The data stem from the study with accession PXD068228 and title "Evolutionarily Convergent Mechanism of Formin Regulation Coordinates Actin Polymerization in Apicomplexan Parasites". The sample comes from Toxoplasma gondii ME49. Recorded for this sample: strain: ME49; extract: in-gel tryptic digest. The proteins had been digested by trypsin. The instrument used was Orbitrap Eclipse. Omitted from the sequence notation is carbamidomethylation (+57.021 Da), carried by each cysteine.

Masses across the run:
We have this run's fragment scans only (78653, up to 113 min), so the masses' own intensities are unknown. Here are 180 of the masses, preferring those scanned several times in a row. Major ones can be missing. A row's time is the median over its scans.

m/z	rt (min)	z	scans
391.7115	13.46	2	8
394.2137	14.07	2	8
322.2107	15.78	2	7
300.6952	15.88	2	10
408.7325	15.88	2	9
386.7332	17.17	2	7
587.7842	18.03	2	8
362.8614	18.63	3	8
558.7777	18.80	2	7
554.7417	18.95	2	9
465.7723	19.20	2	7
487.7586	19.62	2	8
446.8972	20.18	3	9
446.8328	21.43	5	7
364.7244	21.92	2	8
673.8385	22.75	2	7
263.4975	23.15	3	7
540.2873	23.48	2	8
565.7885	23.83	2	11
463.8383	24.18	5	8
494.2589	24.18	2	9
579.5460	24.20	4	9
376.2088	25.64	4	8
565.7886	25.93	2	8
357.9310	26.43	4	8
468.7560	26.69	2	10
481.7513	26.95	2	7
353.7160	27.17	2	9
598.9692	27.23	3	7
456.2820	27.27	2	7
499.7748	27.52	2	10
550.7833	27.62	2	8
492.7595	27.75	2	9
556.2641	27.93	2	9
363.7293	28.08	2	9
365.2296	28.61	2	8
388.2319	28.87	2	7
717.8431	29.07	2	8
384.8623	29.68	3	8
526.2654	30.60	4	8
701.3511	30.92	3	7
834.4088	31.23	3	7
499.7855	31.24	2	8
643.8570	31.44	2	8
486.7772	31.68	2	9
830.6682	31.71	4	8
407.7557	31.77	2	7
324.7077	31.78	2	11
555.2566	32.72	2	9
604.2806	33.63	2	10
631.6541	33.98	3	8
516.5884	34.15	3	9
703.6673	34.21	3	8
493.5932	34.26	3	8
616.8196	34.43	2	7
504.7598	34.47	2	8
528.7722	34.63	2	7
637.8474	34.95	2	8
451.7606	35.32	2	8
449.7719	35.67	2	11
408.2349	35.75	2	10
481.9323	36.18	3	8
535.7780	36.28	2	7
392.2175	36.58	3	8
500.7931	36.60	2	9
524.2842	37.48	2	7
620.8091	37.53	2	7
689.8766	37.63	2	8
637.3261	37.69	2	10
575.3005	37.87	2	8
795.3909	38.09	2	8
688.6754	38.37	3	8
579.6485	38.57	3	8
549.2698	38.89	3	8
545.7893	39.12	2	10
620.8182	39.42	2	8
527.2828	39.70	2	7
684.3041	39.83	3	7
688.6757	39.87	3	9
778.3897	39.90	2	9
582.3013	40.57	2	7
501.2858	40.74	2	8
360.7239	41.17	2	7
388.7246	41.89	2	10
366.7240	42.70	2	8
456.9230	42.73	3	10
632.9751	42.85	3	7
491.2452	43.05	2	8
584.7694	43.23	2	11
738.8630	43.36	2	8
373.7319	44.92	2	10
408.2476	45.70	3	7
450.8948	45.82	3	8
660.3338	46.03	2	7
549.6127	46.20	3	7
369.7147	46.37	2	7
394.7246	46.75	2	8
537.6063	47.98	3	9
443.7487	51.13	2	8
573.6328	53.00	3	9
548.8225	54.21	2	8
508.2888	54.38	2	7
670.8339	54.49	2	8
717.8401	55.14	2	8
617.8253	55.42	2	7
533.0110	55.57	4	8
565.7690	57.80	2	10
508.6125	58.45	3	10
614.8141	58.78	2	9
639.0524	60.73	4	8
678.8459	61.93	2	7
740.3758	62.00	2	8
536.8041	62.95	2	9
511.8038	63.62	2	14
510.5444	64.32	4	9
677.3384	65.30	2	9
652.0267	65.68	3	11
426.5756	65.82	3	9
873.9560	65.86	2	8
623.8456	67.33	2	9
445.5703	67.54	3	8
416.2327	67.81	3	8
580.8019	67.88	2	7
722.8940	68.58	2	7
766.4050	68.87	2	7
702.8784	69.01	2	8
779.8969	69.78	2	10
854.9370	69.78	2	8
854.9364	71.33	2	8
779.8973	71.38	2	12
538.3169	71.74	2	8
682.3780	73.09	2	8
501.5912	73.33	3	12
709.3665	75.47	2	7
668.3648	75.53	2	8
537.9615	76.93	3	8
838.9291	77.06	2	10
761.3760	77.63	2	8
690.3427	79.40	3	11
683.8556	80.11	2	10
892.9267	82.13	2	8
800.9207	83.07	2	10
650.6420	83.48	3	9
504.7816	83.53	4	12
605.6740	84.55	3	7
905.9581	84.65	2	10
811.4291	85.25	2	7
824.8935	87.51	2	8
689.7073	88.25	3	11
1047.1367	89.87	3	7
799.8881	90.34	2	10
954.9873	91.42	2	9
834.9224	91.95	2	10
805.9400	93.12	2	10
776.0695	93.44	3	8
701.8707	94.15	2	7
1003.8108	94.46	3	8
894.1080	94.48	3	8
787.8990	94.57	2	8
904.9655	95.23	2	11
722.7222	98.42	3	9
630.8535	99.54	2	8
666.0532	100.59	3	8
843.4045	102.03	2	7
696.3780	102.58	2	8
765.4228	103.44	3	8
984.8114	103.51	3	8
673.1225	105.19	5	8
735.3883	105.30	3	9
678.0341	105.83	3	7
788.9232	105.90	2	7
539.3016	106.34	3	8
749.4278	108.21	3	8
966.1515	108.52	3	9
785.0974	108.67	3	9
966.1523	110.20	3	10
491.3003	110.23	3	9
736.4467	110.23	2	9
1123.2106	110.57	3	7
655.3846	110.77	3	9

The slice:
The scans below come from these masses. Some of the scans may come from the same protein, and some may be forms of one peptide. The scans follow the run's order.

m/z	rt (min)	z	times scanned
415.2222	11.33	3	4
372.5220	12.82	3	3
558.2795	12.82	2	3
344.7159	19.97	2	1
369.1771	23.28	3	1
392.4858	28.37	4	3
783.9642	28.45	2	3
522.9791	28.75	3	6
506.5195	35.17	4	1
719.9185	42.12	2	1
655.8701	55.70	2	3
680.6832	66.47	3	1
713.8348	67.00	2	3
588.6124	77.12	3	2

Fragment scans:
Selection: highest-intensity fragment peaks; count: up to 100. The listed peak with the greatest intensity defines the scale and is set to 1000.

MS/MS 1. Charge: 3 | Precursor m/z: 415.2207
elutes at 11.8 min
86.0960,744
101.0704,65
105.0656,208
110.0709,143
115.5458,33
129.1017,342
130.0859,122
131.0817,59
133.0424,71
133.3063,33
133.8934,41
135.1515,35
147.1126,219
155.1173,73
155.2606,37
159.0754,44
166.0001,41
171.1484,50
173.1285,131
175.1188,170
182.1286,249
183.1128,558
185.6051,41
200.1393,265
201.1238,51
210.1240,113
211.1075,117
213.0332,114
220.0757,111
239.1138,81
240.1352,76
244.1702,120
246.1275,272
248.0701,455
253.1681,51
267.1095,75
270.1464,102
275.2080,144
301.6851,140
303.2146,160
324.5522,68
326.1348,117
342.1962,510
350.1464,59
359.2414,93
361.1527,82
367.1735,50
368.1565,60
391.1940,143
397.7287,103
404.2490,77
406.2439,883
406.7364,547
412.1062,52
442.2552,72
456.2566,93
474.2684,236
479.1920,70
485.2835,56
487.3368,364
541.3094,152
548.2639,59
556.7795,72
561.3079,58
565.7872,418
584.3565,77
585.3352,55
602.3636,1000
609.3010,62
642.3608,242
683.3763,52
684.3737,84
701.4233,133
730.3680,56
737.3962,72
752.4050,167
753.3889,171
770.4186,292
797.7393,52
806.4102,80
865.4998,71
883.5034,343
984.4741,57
Hits:
  ISCIQTHEKK 99%
Fragment matches:
  86.10 imm L/I
  101.07 imm Q
  110.07 imm H
  129.10 y1-H2O
  130.09 y1-NH3
  133.04 imm C(cam)
  147.11 y1
  173.13 a2
  183.11 b2-H2O
  201.12 b2
  275.21 y2
  350.15 internal THE-H2O
  361.15 b3
  367.17 internal QTH
  368.16 internal THE
  404.25 y3
  442.26 y7²⁺
  541.31 y4
  556.78 y9-H2O²⁺
  565.79 y9²⁺
  642.36 y5
  752.41 y6-H2O
  753.39 y6-NH3
  770.42 y6
  865.50 y7-H2O
  883.50 y7

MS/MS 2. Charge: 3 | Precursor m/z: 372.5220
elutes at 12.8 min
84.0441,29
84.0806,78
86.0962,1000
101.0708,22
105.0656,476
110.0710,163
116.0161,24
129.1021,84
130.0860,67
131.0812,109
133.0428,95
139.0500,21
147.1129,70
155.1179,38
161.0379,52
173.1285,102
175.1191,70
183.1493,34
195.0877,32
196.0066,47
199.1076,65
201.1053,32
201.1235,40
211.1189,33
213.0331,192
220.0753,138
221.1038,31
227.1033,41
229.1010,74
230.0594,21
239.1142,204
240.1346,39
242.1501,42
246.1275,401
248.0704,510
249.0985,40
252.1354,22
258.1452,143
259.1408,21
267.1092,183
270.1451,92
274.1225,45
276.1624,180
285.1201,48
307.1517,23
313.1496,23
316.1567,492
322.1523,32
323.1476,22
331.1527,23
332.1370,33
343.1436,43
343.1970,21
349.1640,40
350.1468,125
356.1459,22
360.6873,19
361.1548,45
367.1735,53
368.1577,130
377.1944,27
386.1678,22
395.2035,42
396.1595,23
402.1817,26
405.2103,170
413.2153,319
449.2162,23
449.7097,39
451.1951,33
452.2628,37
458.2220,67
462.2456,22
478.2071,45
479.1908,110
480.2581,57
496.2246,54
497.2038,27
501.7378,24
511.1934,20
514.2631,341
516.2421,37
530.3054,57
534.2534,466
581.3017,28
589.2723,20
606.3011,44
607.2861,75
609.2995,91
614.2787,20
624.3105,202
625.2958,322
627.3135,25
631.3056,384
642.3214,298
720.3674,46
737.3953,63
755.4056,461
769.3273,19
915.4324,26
Compared with scan 1, the neutral mass is about 128.10 Da lighter. Shared peaks include that scan's b2, b3 and y1. Shifted by that mass, divided by the ion's charge: scan 1's y4 to 413.22 (y3 here), y5 to 514.26 (y4 here), y6 to 642.32 (y5 here), y7 to 755.41 (y6 here), y9²⁺ to 501.74 (y8²⁺ here).
Hits:
  ISCIQTHEK 99%
Fragment matches:
  84.04 imm E-H2O
  84.08 imm K-NH3
  86.10 imm L/I
  101.07 imm Q
  110.07 imm H
  129.10 y1-H2O
  130.09 y1-NH3
  133.04 imm C(cam)
  147.11 y1
  173.13 a2
  201.12 b2
  258.15 y2-H2O
  313.15 y5-NH3²⁺
  343.14 b3-H2O
  343.20 internal IQT
  349.16 internal QTH-H2O
  350.15 internal THE-H2O
  361.15 b3
  367.17 internal QTH
  368.16 internal THE
  395.20 y3-H2O
  402.18 internal CIQ
  413.22 y3
  449.22 y7-H2O²⁺
  449.71 y7-NH3²⁺
  458.22 y7²⁺
  480.26 internal IQTH
  501.74 y8²⁺
  514.26 y4
  624.31 y5-H2O
  625.30 y5-NH3
  642.32 y5
  737.40 y6-H2O
  755.41 y6
  915.43 y7

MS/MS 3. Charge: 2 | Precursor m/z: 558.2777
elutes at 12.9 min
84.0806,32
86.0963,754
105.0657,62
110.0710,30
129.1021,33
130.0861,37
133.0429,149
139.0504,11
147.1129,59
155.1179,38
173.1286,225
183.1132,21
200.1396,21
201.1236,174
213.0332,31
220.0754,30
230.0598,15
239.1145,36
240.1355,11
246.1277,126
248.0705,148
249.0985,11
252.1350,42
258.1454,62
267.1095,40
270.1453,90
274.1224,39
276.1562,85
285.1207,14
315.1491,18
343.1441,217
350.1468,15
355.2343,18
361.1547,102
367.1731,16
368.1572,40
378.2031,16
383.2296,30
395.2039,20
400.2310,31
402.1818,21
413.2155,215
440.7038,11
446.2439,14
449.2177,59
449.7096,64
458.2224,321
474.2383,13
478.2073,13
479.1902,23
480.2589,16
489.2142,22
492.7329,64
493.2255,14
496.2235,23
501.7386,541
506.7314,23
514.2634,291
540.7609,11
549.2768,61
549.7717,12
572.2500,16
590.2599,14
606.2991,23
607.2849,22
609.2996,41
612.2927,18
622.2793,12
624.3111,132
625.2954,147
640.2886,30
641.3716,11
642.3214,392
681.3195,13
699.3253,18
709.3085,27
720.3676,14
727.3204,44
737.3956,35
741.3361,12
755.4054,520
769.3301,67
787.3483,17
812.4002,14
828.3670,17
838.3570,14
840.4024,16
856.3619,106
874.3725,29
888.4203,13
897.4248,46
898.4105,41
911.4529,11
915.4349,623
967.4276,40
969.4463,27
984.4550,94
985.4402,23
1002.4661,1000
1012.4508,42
Same neutral mass as scan 2, at another charge and at about the same time. Shared peaks include scan 2's y1, y3, y4, y5, y6, y7, y7²⁺ and y8²⁺.
Hits:
  ISCIQTHEK 99%
Fragment matches:
  84.08 imm K-NH3
  86.10 imm L/I
  110.07 imm H
  129.10 y1-H2O
  130.09 y1-NH3
  133.04 imm C(cam)
  147.11 y1
  173.13 a2
  183.11 b2-H2O
  201.12 b2
  220.08 internal SC-CO
  230.06 internal SC-H2O
  239.11 internal TH
  246.13 internal CI-CO
  248.07 internal SC
  249.10 internal HE-H2O
  258.15 y2-H2O
  267.11 internal HE
  274.12 internal CI
  276.16 y2
  343.14 b3-H2O
  350.15 internal THE-H2O
  361.15 b3
  367.17 internal QTH
  368.16 internal THE
  378.20 y6²⁺
  395.20 y3-H2O
  402.18 internal CIQ
  413.22 y3
  446.24 a4
  449.22 y7-H2O²⁺
  449.71 y7-NH3²⁺
  458.22 y7²⁺
  474.24 b4
  480.26 internal IQTH
  489.21 internal SCIQ
  492.73 y8-H2O²⁺
  493.23 y8-NH3²⁺
  501.74 y8²⁺
  514.26 y4
  549.28 prec-H2O²⁺
  549.77 prec-NH3²⁺
  624.31 y5-H2O
  625.30 y5-NH3
  642.32 y5
  737.40 y6-H2O
  755.41 y6
  840.40 b7
  897.42 y7-H2O
  898.41 y7-NH3
  915.43 y7
  969.45 b8
  984.46 y8-H2O
  985.44 y8-NH3
  1002.47 y8

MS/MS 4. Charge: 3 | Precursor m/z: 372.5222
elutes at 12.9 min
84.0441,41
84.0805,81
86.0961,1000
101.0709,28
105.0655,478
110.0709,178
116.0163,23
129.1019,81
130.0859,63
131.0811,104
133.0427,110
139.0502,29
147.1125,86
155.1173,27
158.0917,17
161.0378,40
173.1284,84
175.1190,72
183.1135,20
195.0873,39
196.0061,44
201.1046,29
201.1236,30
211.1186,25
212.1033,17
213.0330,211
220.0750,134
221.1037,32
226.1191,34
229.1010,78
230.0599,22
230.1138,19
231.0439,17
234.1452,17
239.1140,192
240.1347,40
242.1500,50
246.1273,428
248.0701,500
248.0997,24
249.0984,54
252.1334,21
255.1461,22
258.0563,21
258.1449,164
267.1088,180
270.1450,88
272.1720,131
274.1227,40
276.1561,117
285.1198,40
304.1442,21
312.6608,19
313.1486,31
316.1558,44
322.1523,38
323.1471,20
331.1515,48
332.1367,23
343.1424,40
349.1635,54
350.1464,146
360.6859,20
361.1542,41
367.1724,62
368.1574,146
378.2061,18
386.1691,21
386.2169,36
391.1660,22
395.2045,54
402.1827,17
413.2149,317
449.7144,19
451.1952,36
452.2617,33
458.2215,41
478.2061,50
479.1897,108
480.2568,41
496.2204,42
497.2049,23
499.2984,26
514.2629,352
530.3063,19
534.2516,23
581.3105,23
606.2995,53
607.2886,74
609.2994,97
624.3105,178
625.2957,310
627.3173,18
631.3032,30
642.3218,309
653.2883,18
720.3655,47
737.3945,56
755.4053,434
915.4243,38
The same precursor as scan 2 and at about the same time. The peaks in common include that scan's b2, b3, y1, y3, y4, y5, y6 and y7²⁺.
Hits:
  ISCIQTHEK 99%
Fragment matches:
  84.04 imm E-H2O
  84.08 imm K-NH3
  86.10 imm L/I
  101.07 imm Q
  110.07 imm H
  129.10 y1-H2O
  130.09 y1-NH3
  133.04 imm C(cam)
  147.11 y1
  173.13 a2
  183.11 b2-H2O
  201.12 b2
  211.12 internal TH-CO
  212.10 internal QT-H2O
  220.08 internal SC-CO
  221.10 internal TH-H2O
  230.06 internal SC-H2O
  230.11 internal QT
  239.11 internal TH
  242.15 internal IQ
  246.13 internal CI-CO
  248.07 internal SC
  249.10 internal HE-H2O
  258.14 y2-H2O
  267.11 internal HE
  274.12 internal CI
  276.16 y2
  312.66 y5-H2O²⁺
  313.15 y5-NH3²⁺
  343.14 b3-H2O
  349.16 internal QTH-H2O
  350.15 internal THE-H2O
  361.15 b3
  367.17 internal QTH
  368.16 internal THE
  378.21 y6²⁺
  395.20 y3-H2O
  402.18 internal CIQ
  413.21 y3
  458.22 y7²⁺
  480.26 internal IQTH
  514.26 y4
  624.31 y5-H2O
  625.30 y5-NH3
  642.32 y5
  737.39 y6-H2O
  755.41 y6

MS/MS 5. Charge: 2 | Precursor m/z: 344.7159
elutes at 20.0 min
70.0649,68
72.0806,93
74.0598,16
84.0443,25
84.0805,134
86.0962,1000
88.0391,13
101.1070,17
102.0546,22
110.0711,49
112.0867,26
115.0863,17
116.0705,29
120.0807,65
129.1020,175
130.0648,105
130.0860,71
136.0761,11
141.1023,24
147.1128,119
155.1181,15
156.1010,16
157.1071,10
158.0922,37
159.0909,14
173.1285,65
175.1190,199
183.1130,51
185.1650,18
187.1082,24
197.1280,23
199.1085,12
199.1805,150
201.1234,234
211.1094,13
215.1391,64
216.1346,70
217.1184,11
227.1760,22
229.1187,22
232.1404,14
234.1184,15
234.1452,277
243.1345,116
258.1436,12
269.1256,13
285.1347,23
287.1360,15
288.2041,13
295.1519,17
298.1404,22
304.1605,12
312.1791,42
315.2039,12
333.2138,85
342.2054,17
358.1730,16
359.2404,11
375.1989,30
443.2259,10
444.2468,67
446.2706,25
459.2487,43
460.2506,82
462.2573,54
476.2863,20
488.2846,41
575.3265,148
Hits: no confident match

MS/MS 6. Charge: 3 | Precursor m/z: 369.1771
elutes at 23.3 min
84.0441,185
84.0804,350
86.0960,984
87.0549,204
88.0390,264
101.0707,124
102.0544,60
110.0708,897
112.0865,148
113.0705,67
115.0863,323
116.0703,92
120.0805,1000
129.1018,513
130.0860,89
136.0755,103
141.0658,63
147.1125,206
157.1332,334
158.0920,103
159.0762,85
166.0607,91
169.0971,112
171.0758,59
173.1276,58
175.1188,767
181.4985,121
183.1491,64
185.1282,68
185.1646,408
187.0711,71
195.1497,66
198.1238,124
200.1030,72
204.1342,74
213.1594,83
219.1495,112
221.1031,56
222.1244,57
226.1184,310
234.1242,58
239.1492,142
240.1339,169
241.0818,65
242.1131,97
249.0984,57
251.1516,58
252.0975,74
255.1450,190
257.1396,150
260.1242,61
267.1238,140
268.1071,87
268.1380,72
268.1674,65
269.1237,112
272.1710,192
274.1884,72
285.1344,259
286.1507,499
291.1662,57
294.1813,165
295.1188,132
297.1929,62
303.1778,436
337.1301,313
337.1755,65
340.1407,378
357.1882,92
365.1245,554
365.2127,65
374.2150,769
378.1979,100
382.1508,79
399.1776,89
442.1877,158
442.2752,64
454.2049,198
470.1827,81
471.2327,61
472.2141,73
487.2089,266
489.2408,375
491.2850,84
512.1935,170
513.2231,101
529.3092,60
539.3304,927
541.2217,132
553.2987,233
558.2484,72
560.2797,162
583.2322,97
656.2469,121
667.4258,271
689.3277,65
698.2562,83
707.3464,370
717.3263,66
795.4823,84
Hits:
  NFHFADAQR 99%
Fragment matches:
  84.04 imm Q-NH3
  87.05 a1
  88.04 imm D
  101.07 imm Q
  110.07 imm H
  112.09 imm R-NH3
  120.08 imm F
  158.09 y1-NH3
  175.12 y1
  234.12 a2
  286.15 y2-NH3
  303.18 y2
  357.19 y3-NH3
  374.22 y3
  382.15 b3-NH3
  399.18 b3
  471.23 y4-H2O
  472.21 y4-NH3
  489.24 y4
  560.28 y5
  707.35 y6

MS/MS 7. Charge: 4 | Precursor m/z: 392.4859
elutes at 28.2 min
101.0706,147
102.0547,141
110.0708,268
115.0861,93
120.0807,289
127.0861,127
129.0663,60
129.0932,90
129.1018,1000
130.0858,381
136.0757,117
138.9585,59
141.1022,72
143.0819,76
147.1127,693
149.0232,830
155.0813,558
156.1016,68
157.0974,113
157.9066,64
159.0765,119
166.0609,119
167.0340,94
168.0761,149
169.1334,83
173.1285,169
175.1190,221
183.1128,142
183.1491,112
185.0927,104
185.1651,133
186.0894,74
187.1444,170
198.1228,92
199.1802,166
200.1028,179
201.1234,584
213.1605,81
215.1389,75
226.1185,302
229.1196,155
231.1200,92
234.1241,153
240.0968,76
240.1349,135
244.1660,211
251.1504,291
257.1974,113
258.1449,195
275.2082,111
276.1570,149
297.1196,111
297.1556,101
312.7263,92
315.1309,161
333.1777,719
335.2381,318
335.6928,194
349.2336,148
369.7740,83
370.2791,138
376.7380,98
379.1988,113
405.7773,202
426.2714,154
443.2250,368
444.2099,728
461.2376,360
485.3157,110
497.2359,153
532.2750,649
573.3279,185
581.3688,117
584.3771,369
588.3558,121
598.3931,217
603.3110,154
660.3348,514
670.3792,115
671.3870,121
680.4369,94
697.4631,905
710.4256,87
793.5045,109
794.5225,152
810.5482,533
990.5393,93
Hits:
  KKVEVLLPGAAQGEK 99%
Fragment matches:
  101.07 imm Q
  102.05 imm E
  115.09 internal AA-CO
  127.09 internal PG-CO
  129.07 internal GA
  129.10 b2²⁺
  130.09 y1-NH3
  143.08 internal AA
  147.11 y1
  155.08 internal PG
  185.17 internal VL-CO
  186.09 internal QG
  200.10 internal AQ
  201.12 internal VE-CO
  213.16 internal VL
  226.12 internal PGA
  229.12 internal VE
  231.12 y4²⁺
  257.20 b2
  258.14 y2-H2O
  276.16 y2
  297.12 internal QGE-H2O
  297.16 internal PGAA
  315.13 internal QGE
  333.18 y3
  349.23 b6²⁺
  379.20 y8²⁺
  405.78 b7²⁺
  443.23 y4-H2O
  444.21 y4-NH3
  461.24 y4
  485.32 b4
  532.28 y5
  584.38 b5
  603.31 y6
  660.33 y7
  680.44 b6-NH3
  697.46 b6
  810.55 b7

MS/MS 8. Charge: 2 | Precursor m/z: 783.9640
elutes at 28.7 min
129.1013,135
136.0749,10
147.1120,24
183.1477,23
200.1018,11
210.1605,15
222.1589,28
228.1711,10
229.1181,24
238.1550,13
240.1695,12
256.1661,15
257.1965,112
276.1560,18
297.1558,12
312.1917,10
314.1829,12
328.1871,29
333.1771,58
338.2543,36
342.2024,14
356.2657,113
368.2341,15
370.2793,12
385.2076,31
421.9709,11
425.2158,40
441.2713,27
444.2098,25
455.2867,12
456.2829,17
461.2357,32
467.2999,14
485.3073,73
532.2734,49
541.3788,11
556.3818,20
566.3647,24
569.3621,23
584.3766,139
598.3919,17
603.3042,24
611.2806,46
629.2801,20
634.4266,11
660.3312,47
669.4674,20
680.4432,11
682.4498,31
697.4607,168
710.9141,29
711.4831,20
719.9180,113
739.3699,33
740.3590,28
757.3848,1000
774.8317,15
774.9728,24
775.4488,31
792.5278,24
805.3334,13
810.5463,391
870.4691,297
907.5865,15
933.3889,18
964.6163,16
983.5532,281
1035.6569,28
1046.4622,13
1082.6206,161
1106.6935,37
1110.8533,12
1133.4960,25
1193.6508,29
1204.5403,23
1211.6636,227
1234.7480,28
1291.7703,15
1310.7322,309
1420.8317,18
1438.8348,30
Same neutral mass as scan 7, in a different charge state and at about the same time. Recurring here: that scan's b7, y1, y2, y3, y4, y5, y6 and y7.
Hits:
  KKVEVLLPGAAQGEK 99%
Fragment matches:
  129.10 y1-H2O
  147.11 y1
  200.10 internal AQ
  228.17 internal KV
  229.12 internal VE
  240.17 b2-NH3
  257.20 b2
  276.16 y2
  297.16 internal PGAA
  328.19 internal VEV
  333.18 y3
  338.25 b3-H2O
  342.20 internal EVL
  356.27 b3
  425.22 internal PGAAQ
  441.27 internal VEVL
  444.21 y4-NH3
  455.29 internal EVLL
  456.28 internal KVEV
  461.24 y4
  467.30 b4-H2O
  485.31 b4
  532.27 y5
  556.38 a5
  566.36 b5-H2O
  584.38 b5
  603.30 y6
  660.33 y7
  669.47 a6
  697.46 b6
  710.91 b14²⁺
  719.92 y14²⁺
  739.37 y8-H2O
  740.36 y8-NH3
  757.38 y8
  775.45 prec-NH3²⁺
  792.53 b7-H2O
  810.55 b7
  870.47 y9
  964.62 b9
  983.55 y10
  1035.66 b10
  1082.62 y11
  1106.69 b11
  1193.65 y12-H2O
  1211.66 y12
  1234.75 b12
  1291.77 b13
  1310.73 y13
  1438.83 y14

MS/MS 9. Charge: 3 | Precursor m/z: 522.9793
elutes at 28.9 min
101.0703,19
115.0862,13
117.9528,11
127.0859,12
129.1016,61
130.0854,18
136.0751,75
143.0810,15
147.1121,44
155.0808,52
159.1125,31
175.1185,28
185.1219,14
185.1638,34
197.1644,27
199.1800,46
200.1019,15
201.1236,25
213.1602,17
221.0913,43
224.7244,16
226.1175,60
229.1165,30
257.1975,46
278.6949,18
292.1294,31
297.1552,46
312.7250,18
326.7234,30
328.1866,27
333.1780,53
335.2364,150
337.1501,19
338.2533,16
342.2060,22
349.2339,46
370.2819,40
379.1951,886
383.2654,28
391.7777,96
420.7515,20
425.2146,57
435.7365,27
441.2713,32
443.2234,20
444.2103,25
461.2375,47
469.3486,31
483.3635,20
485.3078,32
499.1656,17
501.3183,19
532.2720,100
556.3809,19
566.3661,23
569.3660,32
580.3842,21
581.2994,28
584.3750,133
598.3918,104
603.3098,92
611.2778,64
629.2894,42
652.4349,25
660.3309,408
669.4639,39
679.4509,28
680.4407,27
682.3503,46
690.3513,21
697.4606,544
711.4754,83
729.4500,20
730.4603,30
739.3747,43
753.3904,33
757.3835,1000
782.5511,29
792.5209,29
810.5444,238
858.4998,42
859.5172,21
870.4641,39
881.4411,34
The same neutral mass as scan 7, in a different charge state. Shared peaks include scan 7's b7, y1, y3, y4, y5, y6, y7 and y8²⁺.
Hits:
  KKVEVLLPGAAQGEK 99%
Fragment matches:
  101.07 imm Q
  115.09 internal AA-CO
  127.09 internal PG-CO
  129.10 b2²⁺
  130.09 y1-NH3
  143.08 internal AA
  147.11 y1
  155.08 internal PG
  185.16 internal VL-CO
  200.10 internal AQ
  201.12 internal VE-CO
  213.16 internal VL
  226.12 internal PGA
  229.12 internal VE
  257.20 b2
  297.16 internal PGAA
  328.19 internal VEV
  333.18 y3
  338.25 b3-H2O
  349.23 b6²⁺
  379.20 y8²⁺
  425.21 internal PGAAQ
  435.74 y9²⁺
  441.27 internal VEVL
  443.22 y4-H2O
  444.21 y4-NH3
  461.24 y4
  485.31 b4
  532.27 y5
  556.38 a5
  566.37 b5-H2O
  584.38 b5
  603.31 y6
  660.33 y7
  669.46 a6
  679.45 b6-H2O
  680.44 b6-NH3
  697.46 b6
  739.37 y8-H2O
  757.38 y8
  782.55 a7
  810.54 b7
  870.46 y9

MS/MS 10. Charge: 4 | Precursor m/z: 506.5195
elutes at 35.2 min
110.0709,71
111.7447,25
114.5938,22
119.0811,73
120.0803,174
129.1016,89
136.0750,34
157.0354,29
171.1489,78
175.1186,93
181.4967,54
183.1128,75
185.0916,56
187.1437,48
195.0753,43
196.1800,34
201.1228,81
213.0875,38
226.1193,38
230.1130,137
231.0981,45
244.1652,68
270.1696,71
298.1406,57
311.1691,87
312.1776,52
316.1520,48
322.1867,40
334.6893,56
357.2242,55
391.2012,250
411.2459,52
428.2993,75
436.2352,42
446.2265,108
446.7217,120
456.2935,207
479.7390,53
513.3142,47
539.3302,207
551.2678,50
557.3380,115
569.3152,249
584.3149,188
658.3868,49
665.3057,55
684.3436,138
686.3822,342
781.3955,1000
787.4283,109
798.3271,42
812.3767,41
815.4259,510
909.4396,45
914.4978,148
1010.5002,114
Hits:
  RVTVTEEVVTQPDGTVHR 99%
Fragment matches:
  110.07 imm H
  120.08 b2-NH3²⁺
  175.12 y1
  183.11 internal VT-H2O
  185.09 internal PD-CO
  201.12 internal VT
  213.09 internal PD
  226.12 internal QP
  230.11 internal TQ
  231.10 internal TE
  270.17 b5-H2O²⁺
  312.18 y2
  334.69 b6-H2O²⁺
  357.22 b3
  391.20 y7²⁺
  411.25 y3
  428.30 a4
  446.23 y8-H2O²⁺
  446.72 y8-NH3²⁺
  456.29 b4
  539.33 b5-H2O
  557.34 b5
  569.32 y5
  658.39 a6
  684.34 y6
  686.38 b6
  781.40 y7
  787.43 a7
  815.43 b7
  914.50 b8
  1010.50 y9

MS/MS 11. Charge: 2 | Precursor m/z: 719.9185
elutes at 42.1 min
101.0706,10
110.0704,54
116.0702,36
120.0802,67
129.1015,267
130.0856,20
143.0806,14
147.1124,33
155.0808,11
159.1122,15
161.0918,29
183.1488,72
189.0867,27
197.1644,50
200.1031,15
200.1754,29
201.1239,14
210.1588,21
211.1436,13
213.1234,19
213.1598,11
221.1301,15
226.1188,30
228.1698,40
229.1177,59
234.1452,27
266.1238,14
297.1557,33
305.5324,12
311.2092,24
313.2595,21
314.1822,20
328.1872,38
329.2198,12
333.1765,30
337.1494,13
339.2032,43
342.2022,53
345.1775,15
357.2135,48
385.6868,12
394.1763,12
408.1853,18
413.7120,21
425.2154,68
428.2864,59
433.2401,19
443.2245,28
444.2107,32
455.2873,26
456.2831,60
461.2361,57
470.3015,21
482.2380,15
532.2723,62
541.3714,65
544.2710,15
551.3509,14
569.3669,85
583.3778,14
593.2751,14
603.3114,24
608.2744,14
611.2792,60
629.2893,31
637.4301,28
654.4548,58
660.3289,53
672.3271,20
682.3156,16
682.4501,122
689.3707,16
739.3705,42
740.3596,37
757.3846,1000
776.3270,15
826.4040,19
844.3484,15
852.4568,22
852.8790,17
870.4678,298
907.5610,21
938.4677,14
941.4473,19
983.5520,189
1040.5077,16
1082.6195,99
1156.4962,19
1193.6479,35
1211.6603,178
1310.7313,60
Relative to scan 8, the neutral mass is about 128.09 Da lighter. Recurring here: scan 8's y6, y7, y8, y9, y10, y11, y12 and y13. Moved by the same mass: that scan's b3 to 228.17 (b2 here), b4 to 357.21 (b3 here), b5 to 456.28 (b4 here), b6 to 569.37 (b5 here), b7 to 682.45 (b6 here).
Hits:
  KVEVLLPGAAQGEK 99%
Fragment matches:
  101.07 imm Q
  129.10 y1-H2O
  130.09 y1-NH3
  143.08 internal AA
  147.11 y1
  155.08 internal PG
  200.10 internal AQ
  200.18 a2
  201.12 internal VE-CO
  210.16 b2-H2O
  211.14 b2-NH3
  213.16 internal VL
  226.12 internal PGA
  228.17 b2
  229.12 internal VE
  297.16 internal PGAA
  328.19 internal VEV
  329.22 a3
  333.18 y3
  339.20 b3-H2O
  342.20 internal EVL
  357.21 b3
  425.22 internal PGAAQ
  428.29 a4
  443.22 y4-H2O
  444.21 y4-NH3
  455.29 internal EVLL
  456.28 b4
  461.24 y4
  482.24 internal PGAAQG
  532.27 y5
  541.37 a5
  551.35 b5-H2O
  569.37 b5
  603.31 y6
  654.45 a6
  660.33 y7
  682.45 b6
  739.37 y8-H2O
  740.36 y8-NH3
  757.38 y8
  852.46 y9-H2O
  870.47 y9
  907.56 b9
  983.55 y10
  1082.62 y11
  1193.65 y12-H2O
  1211.66 y12
  1310.73 y13

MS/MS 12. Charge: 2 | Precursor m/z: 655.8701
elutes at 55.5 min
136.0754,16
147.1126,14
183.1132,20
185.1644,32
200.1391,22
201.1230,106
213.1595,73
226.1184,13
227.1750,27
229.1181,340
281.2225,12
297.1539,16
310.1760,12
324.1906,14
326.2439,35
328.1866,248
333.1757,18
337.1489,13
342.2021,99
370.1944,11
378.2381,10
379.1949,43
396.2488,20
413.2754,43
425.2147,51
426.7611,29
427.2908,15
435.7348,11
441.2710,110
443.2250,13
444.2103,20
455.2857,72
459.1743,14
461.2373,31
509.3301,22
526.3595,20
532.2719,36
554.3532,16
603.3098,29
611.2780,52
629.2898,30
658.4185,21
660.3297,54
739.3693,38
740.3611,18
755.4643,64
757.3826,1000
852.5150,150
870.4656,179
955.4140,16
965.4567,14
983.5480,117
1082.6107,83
Compared with scan 11, this peptide measures about 128.10 Da lighter. The peaks in common include scan 11's y4, y5, y6, y7, y8, y9, y10 and y11. Moved by the same mass: that scan's b3 to 229.12 (b2 here), b4 to 328.19 (b3 here), b5 to 441.27 (b4 here), b6 to 554.35 (b5 here).
Hits:
  VEVLLPGAAQGEK 99%
Fragment matches:
  147.11 y1
  185.16 internal VL-CO
  201.12 a2
  213.16 internal VL
  226.12 internal PGA
  227.18 internal LL
  229.12 b2
  297.15 internal PGAA
  310.18 b3-H2O
  324.19 internal EVL-H2O
  326.24 internal VLL
  328.19 b3
  333.18 y3
  342.20 internal EVL
  379.19 y8²⁺
  413.28 a4
  425.21 internal PGAAQ
  435.73 y9²⁺
  441.27 b4
  443.23 y4-H2O
  444.21 y4-NH3
  455.29 internal EVLL
  461.24 y4
  526.36 a5
  532.27 y5
  554.35 b5
  603.31 y6
  660.33 y7
  739.37 y8-H2O
  740.36 y8-NH3
  757.38 y8
  870.47 y9
  983.55 y10
  1082.61 y11

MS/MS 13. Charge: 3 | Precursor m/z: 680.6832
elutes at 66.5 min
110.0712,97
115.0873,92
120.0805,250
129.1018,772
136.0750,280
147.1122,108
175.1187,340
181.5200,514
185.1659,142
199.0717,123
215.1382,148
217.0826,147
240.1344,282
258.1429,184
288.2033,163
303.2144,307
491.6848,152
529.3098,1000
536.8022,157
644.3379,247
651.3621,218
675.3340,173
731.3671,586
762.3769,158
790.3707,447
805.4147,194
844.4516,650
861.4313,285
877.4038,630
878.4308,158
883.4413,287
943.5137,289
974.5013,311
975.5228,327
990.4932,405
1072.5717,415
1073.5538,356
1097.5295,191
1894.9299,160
Hits:
  FKEISEAYEVLSDPEKR 98%
Fragment matches:
  120.08 imm F
  136.08 imm Y
  175.12 y1
  199.07 internal SE-H2O
  217.08 internal SE
  240.13 internal KE-H2O
  258.14 internal KE
  303.21 y2
  529.31 y4
  644.34 y5
  731.37 y6
  805.41 b7
  844.45 y7
  943.51 y8
  1072.57 y9
  1097.53 b9

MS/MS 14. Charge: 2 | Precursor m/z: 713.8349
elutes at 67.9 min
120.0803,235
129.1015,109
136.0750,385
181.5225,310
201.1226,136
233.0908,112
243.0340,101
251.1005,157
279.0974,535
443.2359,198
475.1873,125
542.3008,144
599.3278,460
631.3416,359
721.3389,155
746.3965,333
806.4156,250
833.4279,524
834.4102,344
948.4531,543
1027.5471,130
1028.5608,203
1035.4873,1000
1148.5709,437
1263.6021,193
Hits:
  YDLSDSFGVNGPR 99%
Fragment matches:
  120.08 imm F
  136.08 imm Y
  201.12 internal LS
  251.10 a2
  279.10 b2
  443.24 y4
  542.30 y5
  599.33 y6
  746.40 y7
  833.43 y8
  948.45 y9
  1035.49 y10
  1148.57 y11
  1263.60 y12

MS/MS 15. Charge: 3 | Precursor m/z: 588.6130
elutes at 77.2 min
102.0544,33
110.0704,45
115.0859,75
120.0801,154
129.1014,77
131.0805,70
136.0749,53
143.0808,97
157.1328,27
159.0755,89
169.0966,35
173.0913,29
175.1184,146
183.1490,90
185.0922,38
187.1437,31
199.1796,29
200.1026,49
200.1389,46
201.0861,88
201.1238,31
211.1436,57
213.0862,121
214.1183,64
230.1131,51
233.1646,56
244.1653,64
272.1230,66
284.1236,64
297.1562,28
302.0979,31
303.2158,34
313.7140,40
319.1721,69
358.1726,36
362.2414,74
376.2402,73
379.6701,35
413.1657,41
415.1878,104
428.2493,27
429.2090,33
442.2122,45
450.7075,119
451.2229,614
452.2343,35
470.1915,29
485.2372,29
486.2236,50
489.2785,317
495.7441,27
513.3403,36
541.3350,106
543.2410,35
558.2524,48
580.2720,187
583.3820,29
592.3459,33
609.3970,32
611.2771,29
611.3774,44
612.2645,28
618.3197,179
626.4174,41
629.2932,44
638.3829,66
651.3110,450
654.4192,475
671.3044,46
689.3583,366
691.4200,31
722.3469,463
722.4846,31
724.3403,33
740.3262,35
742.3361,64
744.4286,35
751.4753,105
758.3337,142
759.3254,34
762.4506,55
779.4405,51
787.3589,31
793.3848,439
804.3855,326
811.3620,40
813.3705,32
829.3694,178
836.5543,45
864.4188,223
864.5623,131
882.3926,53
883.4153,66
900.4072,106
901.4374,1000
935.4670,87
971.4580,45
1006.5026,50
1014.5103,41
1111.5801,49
Hits:
  SAAQAEAEAAAAAAEFER 99%
Fragment matches:
  102.05 imm E
  120.08 imm F
  131.08 a2
  159.08 b2
  175.12 y1
  214.12 internal AAA
  230.11 b3
  272.12 internal AEA
  358.17 b4
  429.21 b5
  558.25 b6
  580.27 y4
  611.28 b7-H2O
  612.26 b7-NH3
  629.29 b7
  651.31 y5
  722.35 y6
  740.33 b8-H2O
  758.33 b8
  793.38 y7
  811.36 b9-H2O
  829.37 b9
  864.42 y8
  882.39 b10-H2O
  900.41 b10
  935.47 y9
  1006.50 y10

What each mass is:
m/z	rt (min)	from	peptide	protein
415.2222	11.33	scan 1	ISCIQTHEKK	Heat shock protein (S8FZ33)
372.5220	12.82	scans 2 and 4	ISCIQTHEK	Heat shock protein (S8FZ33)
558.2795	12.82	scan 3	ISCIQTHEK	Heat shock protein (S8FZ33)
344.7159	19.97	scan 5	unknown	-
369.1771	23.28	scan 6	NFHFADAQR	DnaJ domain-containing protein (A0A125YKK9)
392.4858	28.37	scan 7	KKVEVLLPGAAQGEK	Heat shock protein (S8FZ33)
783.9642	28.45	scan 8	KKVEVLLPGAAQGEK	Heat shock protein (S8FZ33)
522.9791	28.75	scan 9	KKVEVLLPGAAQGEK	Heat shock protein (S8FZ33)
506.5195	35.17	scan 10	RVTVTEEVVTQPDGTVHR	DnaJ domain-containing protein (A0A125YKK9)
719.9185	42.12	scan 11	KVEVLLPGAAQGEK	Heat shock protein (S8FZ33)
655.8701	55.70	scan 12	VEVLLPGAAQGEK	Heat shock protein (S8FZ33)
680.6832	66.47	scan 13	FKEISEAYEVLSDPEKR	DnaJ domain-containing protein (A0A125YKK9)
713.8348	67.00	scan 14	YDLSDSFGVNGPR	DnaJ domain-containing protein (A0A125YKK9)
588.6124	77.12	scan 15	SAAQAEAEAAAAAAEFER	DnaJ domain-containing protein (A0A125YKK9)

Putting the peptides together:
- Scans 1, 2, 3, 4, 7, 8, 9, 11 and 12: 5 peptides of Heat shock protein (TGME49_324600, S8FZ33). These scans cover residues 165-188 of its 192 residues.
- Scans 6, 10, 13, 14 and 15: 5 peptides of DnaJ domain-containing protein (TGME49_313400, A0A125YKK9). These scans cover residues 53-69, 72-84, 93-110, 114-122 and 243-260 of its 293 residues.